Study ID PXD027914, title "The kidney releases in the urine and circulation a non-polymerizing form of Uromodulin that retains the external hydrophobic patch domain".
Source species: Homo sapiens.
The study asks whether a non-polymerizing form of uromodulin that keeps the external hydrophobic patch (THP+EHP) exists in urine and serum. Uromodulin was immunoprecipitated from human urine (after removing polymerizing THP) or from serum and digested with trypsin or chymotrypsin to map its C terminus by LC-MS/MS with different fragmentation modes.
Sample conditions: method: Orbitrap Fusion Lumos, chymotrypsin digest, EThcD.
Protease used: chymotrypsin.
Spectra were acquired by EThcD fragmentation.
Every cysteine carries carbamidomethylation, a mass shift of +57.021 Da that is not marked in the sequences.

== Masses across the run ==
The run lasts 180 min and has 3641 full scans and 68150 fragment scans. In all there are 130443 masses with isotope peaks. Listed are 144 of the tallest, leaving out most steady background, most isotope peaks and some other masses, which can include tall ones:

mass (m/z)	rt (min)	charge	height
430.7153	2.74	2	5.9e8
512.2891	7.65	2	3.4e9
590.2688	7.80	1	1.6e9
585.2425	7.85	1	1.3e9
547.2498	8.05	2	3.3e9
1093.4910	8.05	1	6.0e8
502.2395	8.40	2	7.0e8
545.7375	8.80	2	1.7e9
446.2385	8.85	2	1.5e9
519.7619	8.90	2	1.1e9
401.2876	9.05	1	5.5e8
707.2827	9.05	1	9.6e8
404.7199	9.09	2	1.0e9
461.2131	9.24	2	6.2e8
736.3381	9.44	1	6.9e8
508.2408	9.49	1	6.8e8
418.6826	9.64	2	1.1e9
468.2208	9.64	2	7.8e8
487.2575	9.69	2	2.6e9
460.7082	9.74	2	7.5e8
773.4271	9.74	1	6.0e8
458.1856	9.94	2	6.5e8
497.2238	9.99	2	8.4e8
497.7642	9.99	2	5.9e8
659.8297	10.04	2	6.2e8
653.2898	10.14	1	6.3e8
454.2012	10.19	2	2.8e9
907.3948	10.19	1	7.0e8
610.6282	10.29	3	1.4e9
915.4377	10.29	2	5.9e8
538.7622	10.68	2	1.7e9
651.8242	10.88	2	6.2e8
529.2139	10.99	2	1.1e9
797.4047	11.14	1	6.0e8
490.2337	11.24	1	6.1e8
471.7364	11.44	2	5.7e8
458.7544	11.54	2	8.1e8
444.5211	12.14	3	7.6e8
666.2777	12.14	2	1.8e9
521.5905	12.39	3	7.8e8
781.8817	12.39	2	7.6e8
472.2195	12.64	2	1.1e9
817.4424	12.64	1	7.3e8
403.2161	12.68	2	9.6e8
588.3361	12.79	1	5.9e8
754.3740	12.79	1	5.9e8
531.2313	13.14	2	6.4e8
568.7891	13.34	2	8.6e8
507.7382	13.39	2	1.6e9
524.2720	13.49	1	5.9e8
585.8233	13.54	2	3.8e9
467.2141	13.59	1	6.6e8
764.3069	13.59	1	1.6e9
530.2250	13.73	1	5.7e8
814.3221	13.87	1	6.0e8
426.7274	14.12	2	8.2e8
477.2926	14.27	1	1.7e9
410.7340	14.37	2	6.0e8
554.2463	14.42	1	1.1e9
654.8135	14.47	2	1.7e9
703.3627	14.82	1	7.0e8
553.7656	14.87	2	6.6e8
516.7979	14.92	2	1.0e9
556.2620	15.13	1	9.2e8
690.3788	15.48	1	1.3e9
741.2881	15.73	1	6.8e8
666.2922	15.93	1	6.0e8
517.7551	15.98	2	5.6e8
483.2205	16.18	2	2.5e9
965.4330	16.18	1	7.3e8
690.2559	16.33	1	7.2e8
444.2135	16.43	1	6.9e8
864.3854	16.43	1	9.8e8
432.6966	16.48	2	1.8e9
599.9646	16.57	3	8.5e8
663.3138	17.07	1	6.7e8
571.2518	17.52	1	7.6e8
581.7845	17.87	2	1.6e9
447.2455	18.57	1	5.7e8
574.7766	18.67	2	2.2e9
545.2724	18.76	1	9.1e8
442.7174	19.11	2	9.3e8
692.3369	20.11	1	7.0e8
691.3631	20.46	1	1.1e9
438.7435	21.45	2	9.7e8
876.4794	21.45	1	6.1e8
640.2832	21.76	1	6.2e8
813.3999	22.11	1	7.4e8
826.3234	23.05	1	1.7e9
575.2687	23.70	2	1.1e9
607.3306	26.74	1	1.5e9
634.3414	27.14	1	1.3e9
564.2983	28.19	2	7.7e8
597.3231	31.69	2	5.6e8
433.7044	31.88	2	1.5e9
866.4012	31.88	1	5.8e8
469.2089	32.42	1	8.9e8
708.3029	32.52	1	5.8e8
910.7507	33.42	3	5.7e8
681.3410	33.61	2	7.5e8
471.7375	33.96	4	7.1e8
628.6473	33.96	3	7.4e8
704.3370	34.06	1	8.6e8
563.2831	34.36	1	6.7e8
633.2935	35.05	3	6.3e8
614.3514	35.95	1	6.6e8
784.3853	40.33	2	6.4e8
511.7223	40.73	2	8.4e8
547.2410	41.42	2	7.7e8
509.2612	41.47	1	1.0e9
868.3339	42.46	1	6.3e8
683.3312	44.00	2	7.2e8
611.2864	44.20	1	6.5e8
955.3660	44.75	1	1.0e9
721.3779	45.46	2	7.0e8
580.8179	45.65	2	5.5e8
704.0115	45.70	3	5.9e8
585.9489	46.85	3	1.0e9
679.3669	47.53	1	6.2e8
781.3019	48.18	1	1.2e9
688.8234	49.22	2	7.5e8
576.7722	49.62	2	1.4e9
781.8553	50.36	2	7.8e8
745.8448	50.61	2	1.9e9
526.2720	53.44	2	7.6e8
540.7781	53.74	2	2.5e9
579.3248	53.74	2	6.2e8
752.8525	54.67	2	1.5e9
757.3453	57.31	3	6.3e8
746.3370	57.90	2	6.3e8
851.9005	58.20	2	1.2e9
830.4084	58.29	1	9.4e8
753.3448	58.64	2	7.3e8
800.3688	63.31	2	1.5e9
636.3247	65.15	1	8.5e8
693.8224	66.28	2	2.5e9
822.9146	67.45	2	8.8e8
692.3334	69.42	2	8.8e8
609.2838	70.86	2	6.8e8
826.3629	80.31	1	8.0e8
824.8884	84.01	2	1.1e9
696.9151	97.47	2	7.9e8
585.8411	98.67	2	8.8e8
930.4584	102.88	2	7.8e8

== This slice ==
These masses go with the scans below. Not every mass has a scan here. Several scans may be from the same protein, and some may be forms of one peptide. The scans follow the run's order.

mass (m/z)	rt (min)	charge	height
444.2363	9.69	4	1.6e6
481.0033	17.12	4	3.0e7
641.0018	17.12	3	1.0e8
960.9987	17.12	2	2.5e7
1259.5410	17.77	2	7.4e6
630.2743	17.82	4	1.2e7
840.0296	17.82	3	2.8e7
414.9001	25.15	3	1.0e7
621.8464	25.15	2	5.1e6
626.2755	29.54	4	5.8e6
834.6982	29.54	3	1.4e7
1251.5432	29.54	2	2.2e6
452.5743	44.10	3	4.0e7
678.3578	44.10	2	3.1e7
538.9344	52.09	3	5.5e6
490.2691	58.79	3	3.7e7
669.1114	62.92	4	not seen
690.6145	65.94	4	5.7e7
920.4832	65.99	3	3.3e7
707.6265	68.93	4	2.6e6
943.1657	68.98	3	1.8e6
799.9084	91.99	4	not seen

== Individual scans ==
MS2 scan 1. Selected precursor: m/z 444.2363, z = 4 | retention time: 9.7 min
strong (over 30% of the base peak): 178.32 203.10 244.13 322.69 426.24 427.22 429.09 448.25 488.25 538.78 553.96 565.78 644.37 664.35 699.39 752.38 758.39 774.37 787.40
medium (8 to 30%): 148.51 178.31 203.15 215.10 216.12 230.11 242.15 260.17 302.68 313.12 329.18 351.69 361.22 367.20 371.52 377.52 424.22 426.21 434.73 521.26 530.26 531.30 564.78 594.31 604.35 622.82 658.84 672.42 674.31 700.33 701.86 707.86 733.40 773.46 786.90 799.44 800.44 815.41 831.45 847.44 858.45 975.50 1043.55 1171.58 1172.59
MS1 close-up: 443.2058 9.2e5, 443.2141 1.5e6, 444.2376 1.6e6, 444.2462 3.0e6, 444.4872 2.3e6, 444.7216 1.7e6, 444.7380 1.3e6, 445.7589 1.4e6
Fragment matches: 644.37 = y6+, 322.69 = y6++, 594.31 = y12++, 531.30 = z5+, 699.39 = z7+ +AP, 800.44 = z8+ +T, 1171.58 = z12+, 664.35 = z13++ +R, 707.86 = z14++ +S, 758.39 = z15++ +T, 786.90 = z16++ +G, 815.41 = z17++ +G, 530.26 = b11++, 565.78 = b12++ +A, 377.52 = b12+++, 203.15 = c2+ +KG, 260.17 = c3+ +G, 361.22 = c4+ +T, 448.25 = c5+ +S, 604.35 = c6+ +R, 302.68 = c6++, 733.40 = c7+ +E, 367.20 = c7++, 847.44 = c9+ +GG, 424.22 = c9++, 975.50 = c10+ +Q, 488.25 = c10++, 538.78 = c11++ +T, 622.82 = c13++ +AP, 701.86 = c15++ +AS, 752.38 = c16++ +T, 553.96 = c17+++ +R, 1043.55 = z11+H+, 1172.59 = z12+H+, 521.26 = b11-H2O++, 230.11 = int. QT, 787.40 = z16++ isotope
Peptide candidates:
- KGGTSREGGQTAPASTRL: 99%

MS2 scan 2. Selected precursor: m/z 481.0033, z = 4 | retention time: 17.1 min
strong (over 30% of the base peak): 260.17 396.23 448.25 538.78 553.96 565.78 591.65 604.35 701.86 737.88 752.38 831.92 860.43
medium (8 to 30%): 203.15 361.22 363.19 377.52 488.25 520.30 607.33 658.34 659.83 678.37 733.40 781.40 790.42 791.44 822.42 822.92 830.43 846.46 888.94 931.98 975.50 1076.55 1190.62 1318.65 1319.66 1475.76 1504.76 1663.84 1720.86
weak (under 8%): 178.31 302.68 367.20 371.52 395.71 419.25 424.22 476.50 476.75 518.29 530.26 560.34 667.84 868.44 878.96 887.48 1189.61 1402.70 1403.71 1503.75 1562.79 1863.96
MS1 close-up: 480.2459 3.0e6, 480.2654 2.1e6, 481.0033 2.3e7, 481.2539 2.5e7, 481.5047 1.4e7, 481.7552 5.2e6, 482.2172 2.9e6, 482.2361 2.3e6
Against scan 1, this peptide measures about 147.07 Da heavier. The peaks in common include that scan's c7++, c9++, c10+, c10++, c11++, c15++, c16++ and c17+++. Moved by the same mass, divided by the ion's charge: that scan's y6+ to 791.44 (y7+ here), y6++ to 396.23 (y7++ here), y12++ to 667.84 (y13++ here), z5+ to 678.37 (z6+ here), z7+ to 846.46 (z8+ here).
Fragment matches: 791.44 = y7+, 396.23 = y7++, 667.84 = y13++, 868.44 = y17++, 419.25 = z3+ +RLF, 520.30 = z4+ +T, 607.33 = z5+ +S, 678.37 = z6+ +A, 846.46 = z8+ +AP, 1189.61 = z12+, 1318.65 = z13+ +E, 659.83 = z13++, 737.88 = z14++ +R, 781.40 = z15++ +S, 831.92 = z16++ +T, 860.43 = z17++ +G, 888.94 = z18++ +G, 530.26 = b11++, 565.78 = b12++ +A, 377.52 = b12+++, 203.15 = c2+ +KG, 260.17 = c3+ +G, 361.22 = c4+ +T, 448.25 = c5+ +S, 604.35 = c6+ +R, 302.68 = c6++, 733.40 = c7+ +E, 367.20 = c7++, 790.42 = c8+ +G, 395.71 = c8++, 424.22 = c9++ +G, 975.50 = c10+ +Q, 488.25 = c10++, 1076.55 = c11+ +T, 538.78 = c11++, 658.34 = c14++ +APA, 1402.70 = c15+ +S, 701.86 = c15++, 1503.75 = c16+ +T, 752.38 = c16++, 830.43 = c17++ +R, 553.96 = c17+++, 591.65 = c18+++ +L, 1190.62 = z12+H+, 1319.66 = z13+H+, 1475.76 = z14+H+, 1562.79 = z15+H+, 1663.84 = z16+H+, 1720.86 = z17+H+, 476.50 = parent-H2O++++, 476.75 = parent-NH3++++, 1403.71 = c15+ isotope, 1504.76 = c16+ isotope
Peptide candidates:
- KGGTSREGGQTAPASTRLF: 99%

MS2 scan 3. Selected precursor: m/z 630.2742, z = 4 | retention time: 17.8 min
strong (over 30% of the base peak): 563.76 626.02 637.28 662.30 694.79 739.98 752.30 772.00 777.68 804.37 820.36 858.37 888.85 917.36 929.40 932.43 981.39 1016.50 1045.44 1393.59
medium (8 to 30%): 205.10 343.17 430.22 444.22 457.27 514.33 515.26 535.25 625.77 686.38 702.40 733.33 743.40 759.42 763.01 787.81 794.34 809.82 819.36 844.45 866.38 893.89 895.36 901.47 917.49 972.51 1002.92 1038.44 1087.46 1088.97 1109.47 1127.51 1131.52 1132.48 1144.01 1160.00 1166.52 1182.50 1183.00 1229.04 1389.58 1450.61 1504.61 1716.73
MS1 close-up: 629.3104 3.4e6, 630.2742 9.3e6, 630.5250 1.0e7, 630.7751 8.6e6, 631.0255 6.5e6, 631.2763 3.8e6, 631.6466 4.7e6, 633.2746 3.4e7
Fragment matches: 205.10 = y1+ +W, 702.40 = y5+, 759.42 = y6+ +G, 917.49 = y8+ +GT, 866.38 = y15++, 430.22 = z3+ +QIW, 686.38 = z5+ +QK, 743.40 = z6+ +G, 844.45 = z7+ +T, 901.47 = z8+ +G, 1016.50 = z9+ +D, 1131.52 = z10+ +D, 1393.59 = z12+ +M[Oxidation]D, 1450.61 = z13+ +G, 794.34 = z14++ +H, 858.37 = z15++ +Q, 893.89 = z16++ +A, 929.40 = z17++ +A, 1002.92 = z18++ +M[Oxidation], 1038.44 = z19++ +A, 1088.97 = z20++ +T, 1132.48 = z21++ +S, 1183.00 = z22++ +T, 772.00 = b22+++, 343.17 = c3+ +HTS, 444.22 = c4+ +T, 515.26 = c5+ +A, 662.30 = c6+ +M[Oxidation], 733.33 = c7+ +A, 804.37 = c8+ +A, 932.43 = c9+ +Q, 535.25 = c10++ +H, 563.76 = c11++ +G, 637.28 = c12++ +M[Oxidation], 694.79 = c13++ +D, 752.30 = c14++ +D, 809.82 = c15++ +D, 888.85 = c17++ +GT, 917.36 = c18++ +G, 981.39 = c19++ +Q, 1045.44 = c20++ +K, 739.98 = c21+++ +Q, 777.68 = c22+++ +I, 1182.50 = y22-NH3++, 1716.73 = z15+H+, 625.77 = parent-H2O++++, 626.02 = parent-NH3++++
Peptide candidates:
- HTSTAM[Oxidation]AAQHGM[Oxidation]DDDGTGQKQIW: 99%

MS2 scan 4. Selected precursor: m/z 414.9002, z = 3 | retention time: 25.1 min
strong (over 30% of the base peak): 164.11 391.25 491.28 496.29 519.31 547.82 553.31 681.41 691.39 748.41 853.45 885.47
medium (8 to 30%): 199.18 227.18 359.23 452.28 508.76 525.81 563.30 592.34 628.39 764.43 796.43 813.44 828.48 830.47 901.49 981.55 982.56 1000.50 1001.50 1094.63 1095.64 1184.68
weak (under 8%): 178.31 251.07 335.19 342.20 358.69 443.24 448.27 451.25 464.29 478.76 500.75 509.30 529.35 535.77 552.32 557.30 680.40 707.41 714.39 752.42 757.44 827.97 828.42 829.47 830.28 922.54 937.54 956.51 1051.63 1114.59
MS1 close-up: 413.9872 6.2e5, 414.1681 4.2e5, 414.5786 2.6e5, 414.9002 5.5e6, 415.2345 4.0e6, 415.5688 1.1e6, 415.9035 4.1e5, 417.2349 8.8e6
Fragment matches: 464.29 = y4+, 707.41 = y6+ +KD, 764.43 = y7+ +G, 901.49 = y8+ +H, 451.25 = y8++, 508.76 = y9++ +D, 391.25 = z3+ +KIF, 448.27 = z4+ +G, 563.30 = z5+ +D, 691.39 = z6+ +K, 748.41 = z7+ +G, 885.47 = z8+ +H, 443.24 = z8++, 1000.50 = z9+ +D, 500.75 = z9++, 557.30 = z10++ +L, 227.18 = b2+ +IL, 342.20 = b3+ +D, 359.23 = c3+ +ILD, 496.29 = c4+ +H, 553.31 = c5+ +G, 681.41 = c6+ +K, 796.43 = c7+ +D, 853.45 = c8+ +G, 981.55 = c9+ +K, 491.28 = c9++, 1094.63 = c10+ +I, 547.82 = c10++, 1001.50 = z9+H+, 1114.59 = z10+H+, 680.40 = c6-H+, 199.18 = a2+, 982.56 = c9+ isotope
Peptide candidates:
- ILDHGKDGKIF: 99%

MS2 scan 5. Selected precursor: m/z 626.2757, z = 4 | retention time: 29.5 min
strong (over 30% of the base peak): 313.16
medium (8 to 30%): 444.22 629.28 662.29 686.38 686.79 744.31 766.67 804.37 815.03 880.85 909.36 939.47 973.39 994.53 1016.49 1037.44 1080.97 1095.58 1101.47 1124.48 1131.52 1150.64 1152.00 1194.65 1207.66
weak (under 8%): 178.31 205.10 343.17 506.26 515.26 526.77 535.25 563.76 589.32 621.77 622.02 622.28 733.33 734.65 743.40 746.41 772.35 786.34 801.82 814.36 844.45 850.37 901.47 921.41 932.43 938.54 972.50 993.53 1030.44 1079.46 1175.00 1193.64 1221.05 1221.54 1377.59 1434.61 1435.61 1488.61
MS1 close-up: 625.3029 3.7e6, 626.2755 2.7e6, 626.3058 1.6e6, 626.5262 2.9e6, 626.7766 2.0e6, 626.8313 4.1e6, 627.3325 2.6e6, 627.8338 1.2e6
Compared with scan 3, this peptide measures about 15.99 Da lighter. Recurring here: scan 3's c11++, y1+, z5+, z6+, z7+, z8+, z9+ and z10+. Shifted by that mass, divided by the ion's charge: scan 3's b22+++ to 766.67, c12++ to 629.28, c13++ to 686.79, c14++ to 744.31, c15++ to 801.82.
Fragment matches: 205.10 = y1+ +W, 686.38 = z5+, 743.40 = z6+ +G, 844.45 = z7+ +T, 901.47 = z8+ +G, 1016.49 = z9+ +D, 1131.52 = z10+ +D, 1377.59 = z12+ +MD, 1434.61 = z13+ +G, 786.34 = z14++ +H, 850.37 = z15++ +Q, 921.41 = z17++ +AA, 1030.44 = z19++ +AM[Oxidation], 1080.97 = z20++ +T, 1124.48 = z21++ +S, 1175.00 = z22++ +T, 766.67 = b22+++, 343.17 = c3+ +HTS, 444.22 = c4+ +T, 515.26 = c5+ +A, 662.29 = c6+ +M[Oxidation], 733.33 = c7+ +A, 804.37 = c8+ +A, 932.43 = c9+ +Q, 535.25 = c10++ +H, 563.76 = c11++ +G, 629.28 = c12++ +M, 686.79 = c13++ +D, 744.31 = c14++ +D, 801.82 = c15++ +D, 880.85 = c17++ +GT, 909.36 = c18++ +G, 973.39 = c19++ +Q, 1037.44 = c20++ +K, 1101.47 = c21++ +Q, 734.65 = c21+++, 772.35 = c22+++ +I, 1435.61 = z13+H+, 621.77 = parent-H2O++++, 622.02 = parent-NH3++++, 622.28 = parent-NH3++++ isotope
Peptide candidates:
- HTSTAM[Oxidation]AAQHGMDDDGTGQKQIW: 99%

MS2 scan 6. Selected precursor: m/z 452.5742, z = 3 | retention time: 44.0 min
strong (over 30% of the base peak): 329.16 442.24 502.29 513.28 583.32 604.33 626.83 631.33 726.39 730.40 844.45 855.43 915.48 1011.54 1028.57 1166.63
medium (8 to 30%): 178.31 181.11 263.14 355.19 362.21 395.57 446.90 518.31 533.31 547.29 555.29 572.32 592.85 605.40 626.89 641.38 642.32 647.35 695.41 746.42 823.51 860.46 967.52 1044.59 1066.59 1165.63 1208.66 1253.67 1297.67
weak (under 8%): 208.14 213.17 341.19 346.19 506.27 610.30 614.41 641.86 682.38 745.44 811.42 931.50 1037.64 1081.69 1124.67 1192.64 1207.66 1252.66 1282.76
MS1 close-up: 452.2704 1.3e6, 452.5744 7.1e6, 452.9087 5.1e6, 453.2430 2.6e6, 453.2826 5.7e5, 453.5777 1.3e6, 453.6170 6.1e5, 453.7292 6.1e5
Fragment matches: 263.14 = y2+ +PF, 362.21 = y3+ +V, 518.31 = y4+ +R, 647.35 = y5+ +E, 746.42 = y6+ +V, 860.46 = y7+ +N, 931.50 = y8+ +A, 1044.59 = y9+ +I, 346.19 = z3+ +VPF, 502.29 = z4+ +R, 631.33 = z5+ +E, 730.40 = z6+ +V, 844.45 = z7+ +N, 915.48 = z8+ +A, 1028.57 = z9+ +I, 1165.63 = z10+ +H, 583.32 = z10++, 1252.66 = z11+ +S, 626.83 = z11++, 610.30 = b6+, 355.19 = b7++ +V, 547.29 = b10++ +ERV, 329.16 = c3+ +SSH, 442.24 = c4+ +I, 513.28 = c5+ +A, 726.39 = c7+ +NV, 855.43 = c8+ +E, 1011.54 = c9+ +R, 506.27 = c9++, 1207.66 = c11+ +VP, 604.33 = c11++, 1166.63 = z10+H+, 1253.67 = z11+H+, 446.90 = parent-NH3+++
Peptide candidates:
- SSHIANVERVPF: 99%

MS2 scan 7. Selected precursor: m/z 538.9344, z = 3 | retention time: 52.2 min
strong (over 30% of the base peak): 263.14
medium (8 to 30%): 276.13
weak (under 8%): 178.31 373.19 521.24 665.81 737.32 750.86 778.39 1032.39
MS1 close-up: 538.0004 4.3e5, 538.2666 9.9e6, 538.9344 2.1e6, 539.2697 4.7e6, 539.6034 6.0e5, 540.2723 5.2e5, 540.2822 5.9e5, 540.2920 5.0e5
Fragment matches: 665.81 = c11++, 750.86 = c13++ +LG
Peptide candidates:
- KNWRDPDQTDGLGL: 60%

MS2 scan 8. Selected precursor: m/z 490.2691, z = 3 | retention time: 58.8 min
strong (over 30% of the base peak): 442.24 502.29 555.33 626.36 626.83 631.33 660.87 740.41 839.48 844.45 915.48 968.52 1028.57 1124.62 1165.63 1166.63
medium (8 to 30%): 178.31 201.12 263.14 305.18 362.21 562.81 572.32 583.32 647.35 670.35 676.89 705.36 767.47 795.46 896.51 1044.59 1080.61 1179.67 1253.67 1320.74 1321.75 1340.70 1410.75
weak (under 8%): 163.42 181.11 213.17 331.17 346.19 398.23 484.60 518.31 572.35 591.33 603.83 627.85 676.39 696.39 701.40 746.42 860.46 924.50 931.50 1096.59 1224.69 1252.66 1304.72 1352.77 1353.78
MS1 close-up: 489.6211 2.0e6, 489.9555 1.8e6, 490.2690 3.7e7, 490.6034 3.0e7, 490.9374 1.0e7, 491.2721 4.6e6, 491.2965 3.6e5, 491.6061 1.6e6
Relative to scan 6, this peptide measures about 113.08 Da heavier. Shared peaks include scan 6's z5+, z7+, z8+, z9+, z10+, z10++, z11+ and z11++. Moved by the same mass, divided by the ion's charge: scan 6's b10++ to 603.83 (b11++ here), c3+ to 442.24 (c4+ here), c4+ to 555.33 (c5+ here), c5+ to 626.36 (c6+ here), c7+ to 839.48 (c8+ here).
Fragment matches: 263.14 = y2+ +PF, 362.21 = y3+ +V, 518.31 = y4+ +R, 647.35 = y5+ +E, 746.42 = y6+ +V, 860.46 = y7+ +N, 931.50 = y8+ +A, 1044.59 = y9+ +I, 591.33 = y10++ +H, 346.19 = z3+ +VPF, 502.29 = z4+ +R, 631.33 = z5+ +E, 844.45 = z7+ +NV, 915.48 = z8+ +A, 1028.57 = z9+ +I, 1165.63 = z10+ +H, 583.32 = z10++, 1252.66 = z11+ +S, 626.83 = z11++, 670.35 = z12++ +S, 201.12 = b2+ +LS, 603.83 = b11++, 305.18 = c3+ +LSS, 442.24 = c4+ +H, 555.33 = c5+ +I, 626.36 = c6+ +A, 740.41 = c7+ +N, 839.48 = c8+ +V, 968.52 = c9+ +E, 1124.62 = c10+ +R, 562.81 = c10++, 1320.74 = c12+ +VP, 660.87 = c12++, 1166.63 = z10+H+, 1253.67 = z11+H+, 1340.70 = z12+H+, 705.36 = b7-H2O+, 484.60 = parent-NH3+++
Peptide candidates:
- LSSHIANVERVPF: 99%

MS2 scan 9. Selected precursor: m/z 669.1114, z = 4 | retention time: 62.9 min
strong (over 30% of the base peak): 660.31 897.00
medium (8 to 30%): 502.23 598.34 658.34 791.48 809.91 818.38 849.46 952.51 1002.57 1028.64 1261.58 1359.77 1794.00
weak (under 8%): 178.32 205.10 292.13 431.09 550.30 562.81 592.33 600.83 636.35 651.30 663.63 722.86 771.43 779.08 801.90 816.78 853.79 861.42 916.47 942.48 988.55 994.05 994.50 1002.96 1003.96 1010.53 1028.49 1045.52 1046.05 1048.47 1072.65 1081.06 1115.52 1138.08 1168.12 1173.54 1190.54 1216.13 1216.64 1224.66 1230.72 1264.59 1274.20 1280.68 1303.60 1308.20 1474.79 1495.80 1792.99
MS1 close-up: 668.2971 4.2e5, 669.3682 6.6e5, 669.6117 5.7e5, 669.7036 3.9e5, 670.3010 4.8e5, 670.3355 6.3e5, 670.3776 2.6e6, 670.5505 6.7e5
Fragment matches: 809.91 = y15++, 771.43 = z7+, 550.30 = z10++ +AKE, 600.83 = z11++ +T, 658.34 = z12++ +D, 722.86 = z13++ +E, 801.90 = z15++ +GT, 942.48 = z18++ +LPA, 849.46 = z25+++, 791.48 = c8+, 1072.65 = c11+ +LPA, 1230.72 = c13+ +GT, 1359.77 = c14+ +E, 1474.79 = c15+ +D, 592.33 = c18+++ +TAK, 952.51 = c19++ +E, 1081.06 = c22++ +DAA, 1138.08 = c23++ +N, 1216.13 = c24++ +R, 853.79 = c25+++ +K, 1216.64 = c24++ isotope
Peptide candidates:
- [Gln->pyro-Glu]-QVLGPKPALPAGTEDTAKEDAANRKL: 99%

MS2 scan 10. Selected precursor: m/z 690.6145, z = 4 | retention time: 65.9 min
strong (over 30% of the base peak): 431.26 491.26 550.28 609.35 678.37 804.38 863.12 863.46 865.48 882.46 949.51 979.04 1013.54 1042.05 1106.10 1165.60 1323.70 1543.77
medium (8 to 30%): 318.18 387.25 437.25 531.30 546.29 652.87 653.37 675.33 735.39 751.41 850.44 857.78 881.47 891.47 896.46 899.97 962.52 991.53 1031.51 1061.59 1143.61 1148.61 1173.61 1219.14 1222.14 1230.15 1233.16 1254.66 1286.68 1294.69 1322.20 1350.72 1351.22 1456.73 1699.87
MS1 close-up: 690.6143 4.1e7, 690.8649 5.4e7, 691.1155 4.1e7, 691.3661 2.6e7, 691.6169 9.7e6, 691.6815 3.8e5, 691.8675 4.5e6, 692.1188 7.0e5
Fragment matches: 437.25 = y4+, 751.41 = y7+ +GKE, 1173.61 = y22++, 1230.15 = y23++ +L, 863.12 = y24+++ +Q, 550.28 = z5+, 678.37 = z6+ +K, 735.39 = z7+ +G, 863.46 = z8+ +Q, 962.52 = z9+ +V, 1061.59 = z10+ +V, 531.30 = z10++, 609.35 = z11++ +R, 652.87 = z12++ +S, 865.48 = z16++, 979.04 = z19++ +LGG, 1165.60 = z22++ +DEE, 1222.14 = z23++ +L, 857.78 = z24+++ +Q, 881.47 = z25+++ +A, 318.18 = c3+ +TAQ, 431.26 = c4+ +L, 546.29 = c5+ +D, 675.33 = c6+ +E, 804.38 = c7+ +E, 1031.51 = c10+ +LGG, 1456.73 = c14+, 1543.77 = c15+ +S, 1699.87 = c16+ +R, 850.44 = c16++, 899.97 = c17++ +V, 949.51 = c18++ +V, 1013.54 = c19++ +Q, 1042.05 = c20++ +G, 1106.10 = c21++ +K, 1219.14 = c23++ +EP, 1254.66 = c24++ +A, 882.46 = c25+++ +H, 653.37 = z12++ isotope
Peptide candidates:
- TAQLDEELGGTPVQSRVVQGKEPAHL: 99%

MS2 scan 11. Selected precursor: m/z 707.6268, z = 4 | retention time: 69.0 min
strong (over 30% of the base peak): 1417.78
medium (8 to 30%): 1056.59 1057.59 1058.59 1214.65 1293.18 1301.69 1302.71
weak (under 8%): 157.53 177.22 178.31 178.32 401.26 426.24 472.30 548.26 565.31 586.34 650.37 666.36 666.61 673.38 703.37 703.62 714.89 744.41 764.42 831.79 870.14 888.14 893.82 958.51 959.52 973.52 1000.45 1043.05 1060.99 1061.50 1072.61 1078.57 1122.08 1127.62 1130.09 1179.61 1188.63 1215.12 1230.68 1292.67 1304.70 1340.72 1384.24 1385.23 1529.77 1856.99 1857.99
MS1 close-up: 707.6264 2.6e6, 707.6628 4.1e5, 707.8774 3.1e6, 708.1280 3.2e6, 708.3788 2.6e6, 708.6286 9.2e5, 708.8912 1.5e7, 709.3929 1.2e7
Fragment matches: 1130.09 = y23++, 1529.77 = z15+, 1043.05 = z21++, 1078.57 = z22++ +A, 1122.08 = z23++ +S, 1292.67 = z26++ +RAN, 888.14 = b27+++, 401.26 = c3+ +QVR, 472.30 = c4+ +A, 586.34 = c5+ +N, 673.38 = c6+ +S, 744.41 = c7+ +A, 973.52 = c10+ +GAT, 565.31 = c11++ +R, 650.37 = c13++ +AV, 714.89 = c14++ +E, 764.42 = c15++ +V, 831.79 = c25+++, 1304.70 = c26++ +D, 870.14 = c26+++, 893.82 = c27+++ +A, 1856.99 = z18+H+, 1072.61 = b22-NH3++, 703.37 = parent-NH3++++, 703.62 = parent-NH3++++ isotope, 1293.18 = z26++ isotope, 1857.99 = z18+H+ isotope
Peptide candidates:
- QVRANSAGATRAVEVLPKAGALNSNDAF: 99%

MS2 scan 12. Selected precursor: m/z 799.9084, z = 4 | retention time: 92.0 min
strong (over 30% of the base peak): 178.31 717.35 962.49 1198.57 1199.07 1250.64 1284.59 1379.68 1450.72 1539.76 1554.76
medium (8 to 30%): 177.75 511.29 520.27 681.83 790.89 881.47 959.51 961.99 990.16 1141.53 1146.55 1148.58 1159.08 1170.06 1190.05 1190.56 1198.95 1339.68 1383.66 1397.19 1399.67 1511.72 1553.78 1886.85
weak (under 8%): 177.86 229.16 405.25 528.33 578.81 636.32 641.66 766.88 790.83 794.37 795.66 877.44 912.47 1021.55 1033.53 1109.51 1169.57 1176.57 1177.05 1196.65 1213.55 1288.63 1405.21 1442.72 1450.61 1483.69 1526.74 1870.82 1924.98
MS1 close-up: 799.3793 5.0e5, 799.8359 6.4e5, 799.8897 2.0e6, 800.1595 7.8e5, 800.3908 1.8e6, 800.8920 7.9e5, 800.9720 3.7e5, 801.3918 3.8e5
Fragment matches: 229.16 = y2+ +PL, 912.47 = y9+, 1405.21 = y25++, 1159.08 = z21++, 1339.68 = z24++ +FIT, 1397.19 = z25++ +D, 1526.74 = z28++ +TAS, 990.16 = b27+++, 405.25 = c4+, 520.27 = c5+ +D, 881.47 = c8+ +FIT, 578.81 = c10++ +KM[Oxidation], 636.32 = c11++ +D, 1442.72 = c26++, 1450.72 = b13-CH4SO+, 795.66 = parent-NH3++++
Peptide candidates:
- KTASDFITKM[Oxidation]DYPKQTQVSVLPEGGETPL: 90%

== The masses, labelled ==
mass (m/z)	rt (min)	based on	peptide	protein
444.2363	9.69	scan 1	KGGTSREGGQTAPASTRL	GSN
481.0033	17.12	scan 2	KGGTSREGGQTAPASTRLF	GSN
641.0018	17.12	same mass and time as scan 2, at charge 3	KGGTSREGGQTAPASTRLF	GSN
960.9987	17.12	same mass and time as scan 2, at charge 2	KGGTSREGGQTAPASTRLF	GSN
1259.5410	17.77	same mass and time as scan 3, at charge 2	HTSTAM[Oxidation]AAQHGM[Oxidation]DDDGTGQKQIW	GSN
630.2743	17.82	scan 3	HTSTAM[Oxidation]AAQHGM[Oxidation]DDDGTGQKQIW	GSN
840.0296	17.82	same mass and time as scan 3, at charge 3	HTSTAM[Oxidation]AAQHGM[Oxidation]DDDGTGQKQIW	GSN
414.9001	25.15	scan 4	ILDHGKDGKIF	GSN
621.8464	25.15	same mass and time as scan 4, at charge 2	ILDHGKDGKIF	GSN
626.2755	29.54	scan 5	HTSTAM[Oxidation]AAQHGMDDDGTGQKQIW	GSN
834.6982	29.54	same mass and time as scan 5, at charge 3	HTSTAM[Oxidation]AAQHGMDDDGTGQKQIW	GSN
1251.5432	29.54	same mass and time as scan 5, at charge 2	HTSTAM[Oxidation]AAQHGMDDDGTGQKQIW	GSN
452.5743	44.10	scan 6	SSHIANVERVPF	GSN
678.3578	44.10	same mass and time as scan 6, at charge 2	SSHIANVERVPF	GSN
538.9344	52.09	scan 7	KNWRDPDQTDGLGL (uncertain)	GSN, if the peptide is right
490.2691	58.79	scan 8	LSSHIANVERVPF	GSN
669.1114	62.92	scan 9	[Gln->pyro-Glu]-QVLGPKPALPAGTEDTAKEDAANRKL	GSN
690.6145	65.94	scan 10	TAQLDEELGGTPVQSRVVQGKEPAHL	GSN
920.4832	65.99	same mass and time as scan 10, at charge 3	TAQLDEELGGTPVQSRVVQGKEPAHL	GSN
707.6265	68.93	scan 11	QVRANSAGATRAVEVLPKAGALNSNDAF	GSN
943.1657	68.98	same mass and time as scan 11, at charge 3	QVRANSAGATRAVEVLPKAGALNSNDAF	GSN
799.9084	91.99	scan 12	KTASDFITKM[Oxidation]DYPKQTQVSVLPEGGETPL	GSN

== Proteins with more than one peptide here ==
- Scans 1, 2, 3, 4, 5, 6, 8, 9, 10, 11 and 12: 10 peptides of Gelsolin (GSN, P06396). These scans cover residues 272-297, 333-343, 360-388, 410-422, 428-450, 510-535 and 548-594 of its 782 residues. Scan 7 may belong here too.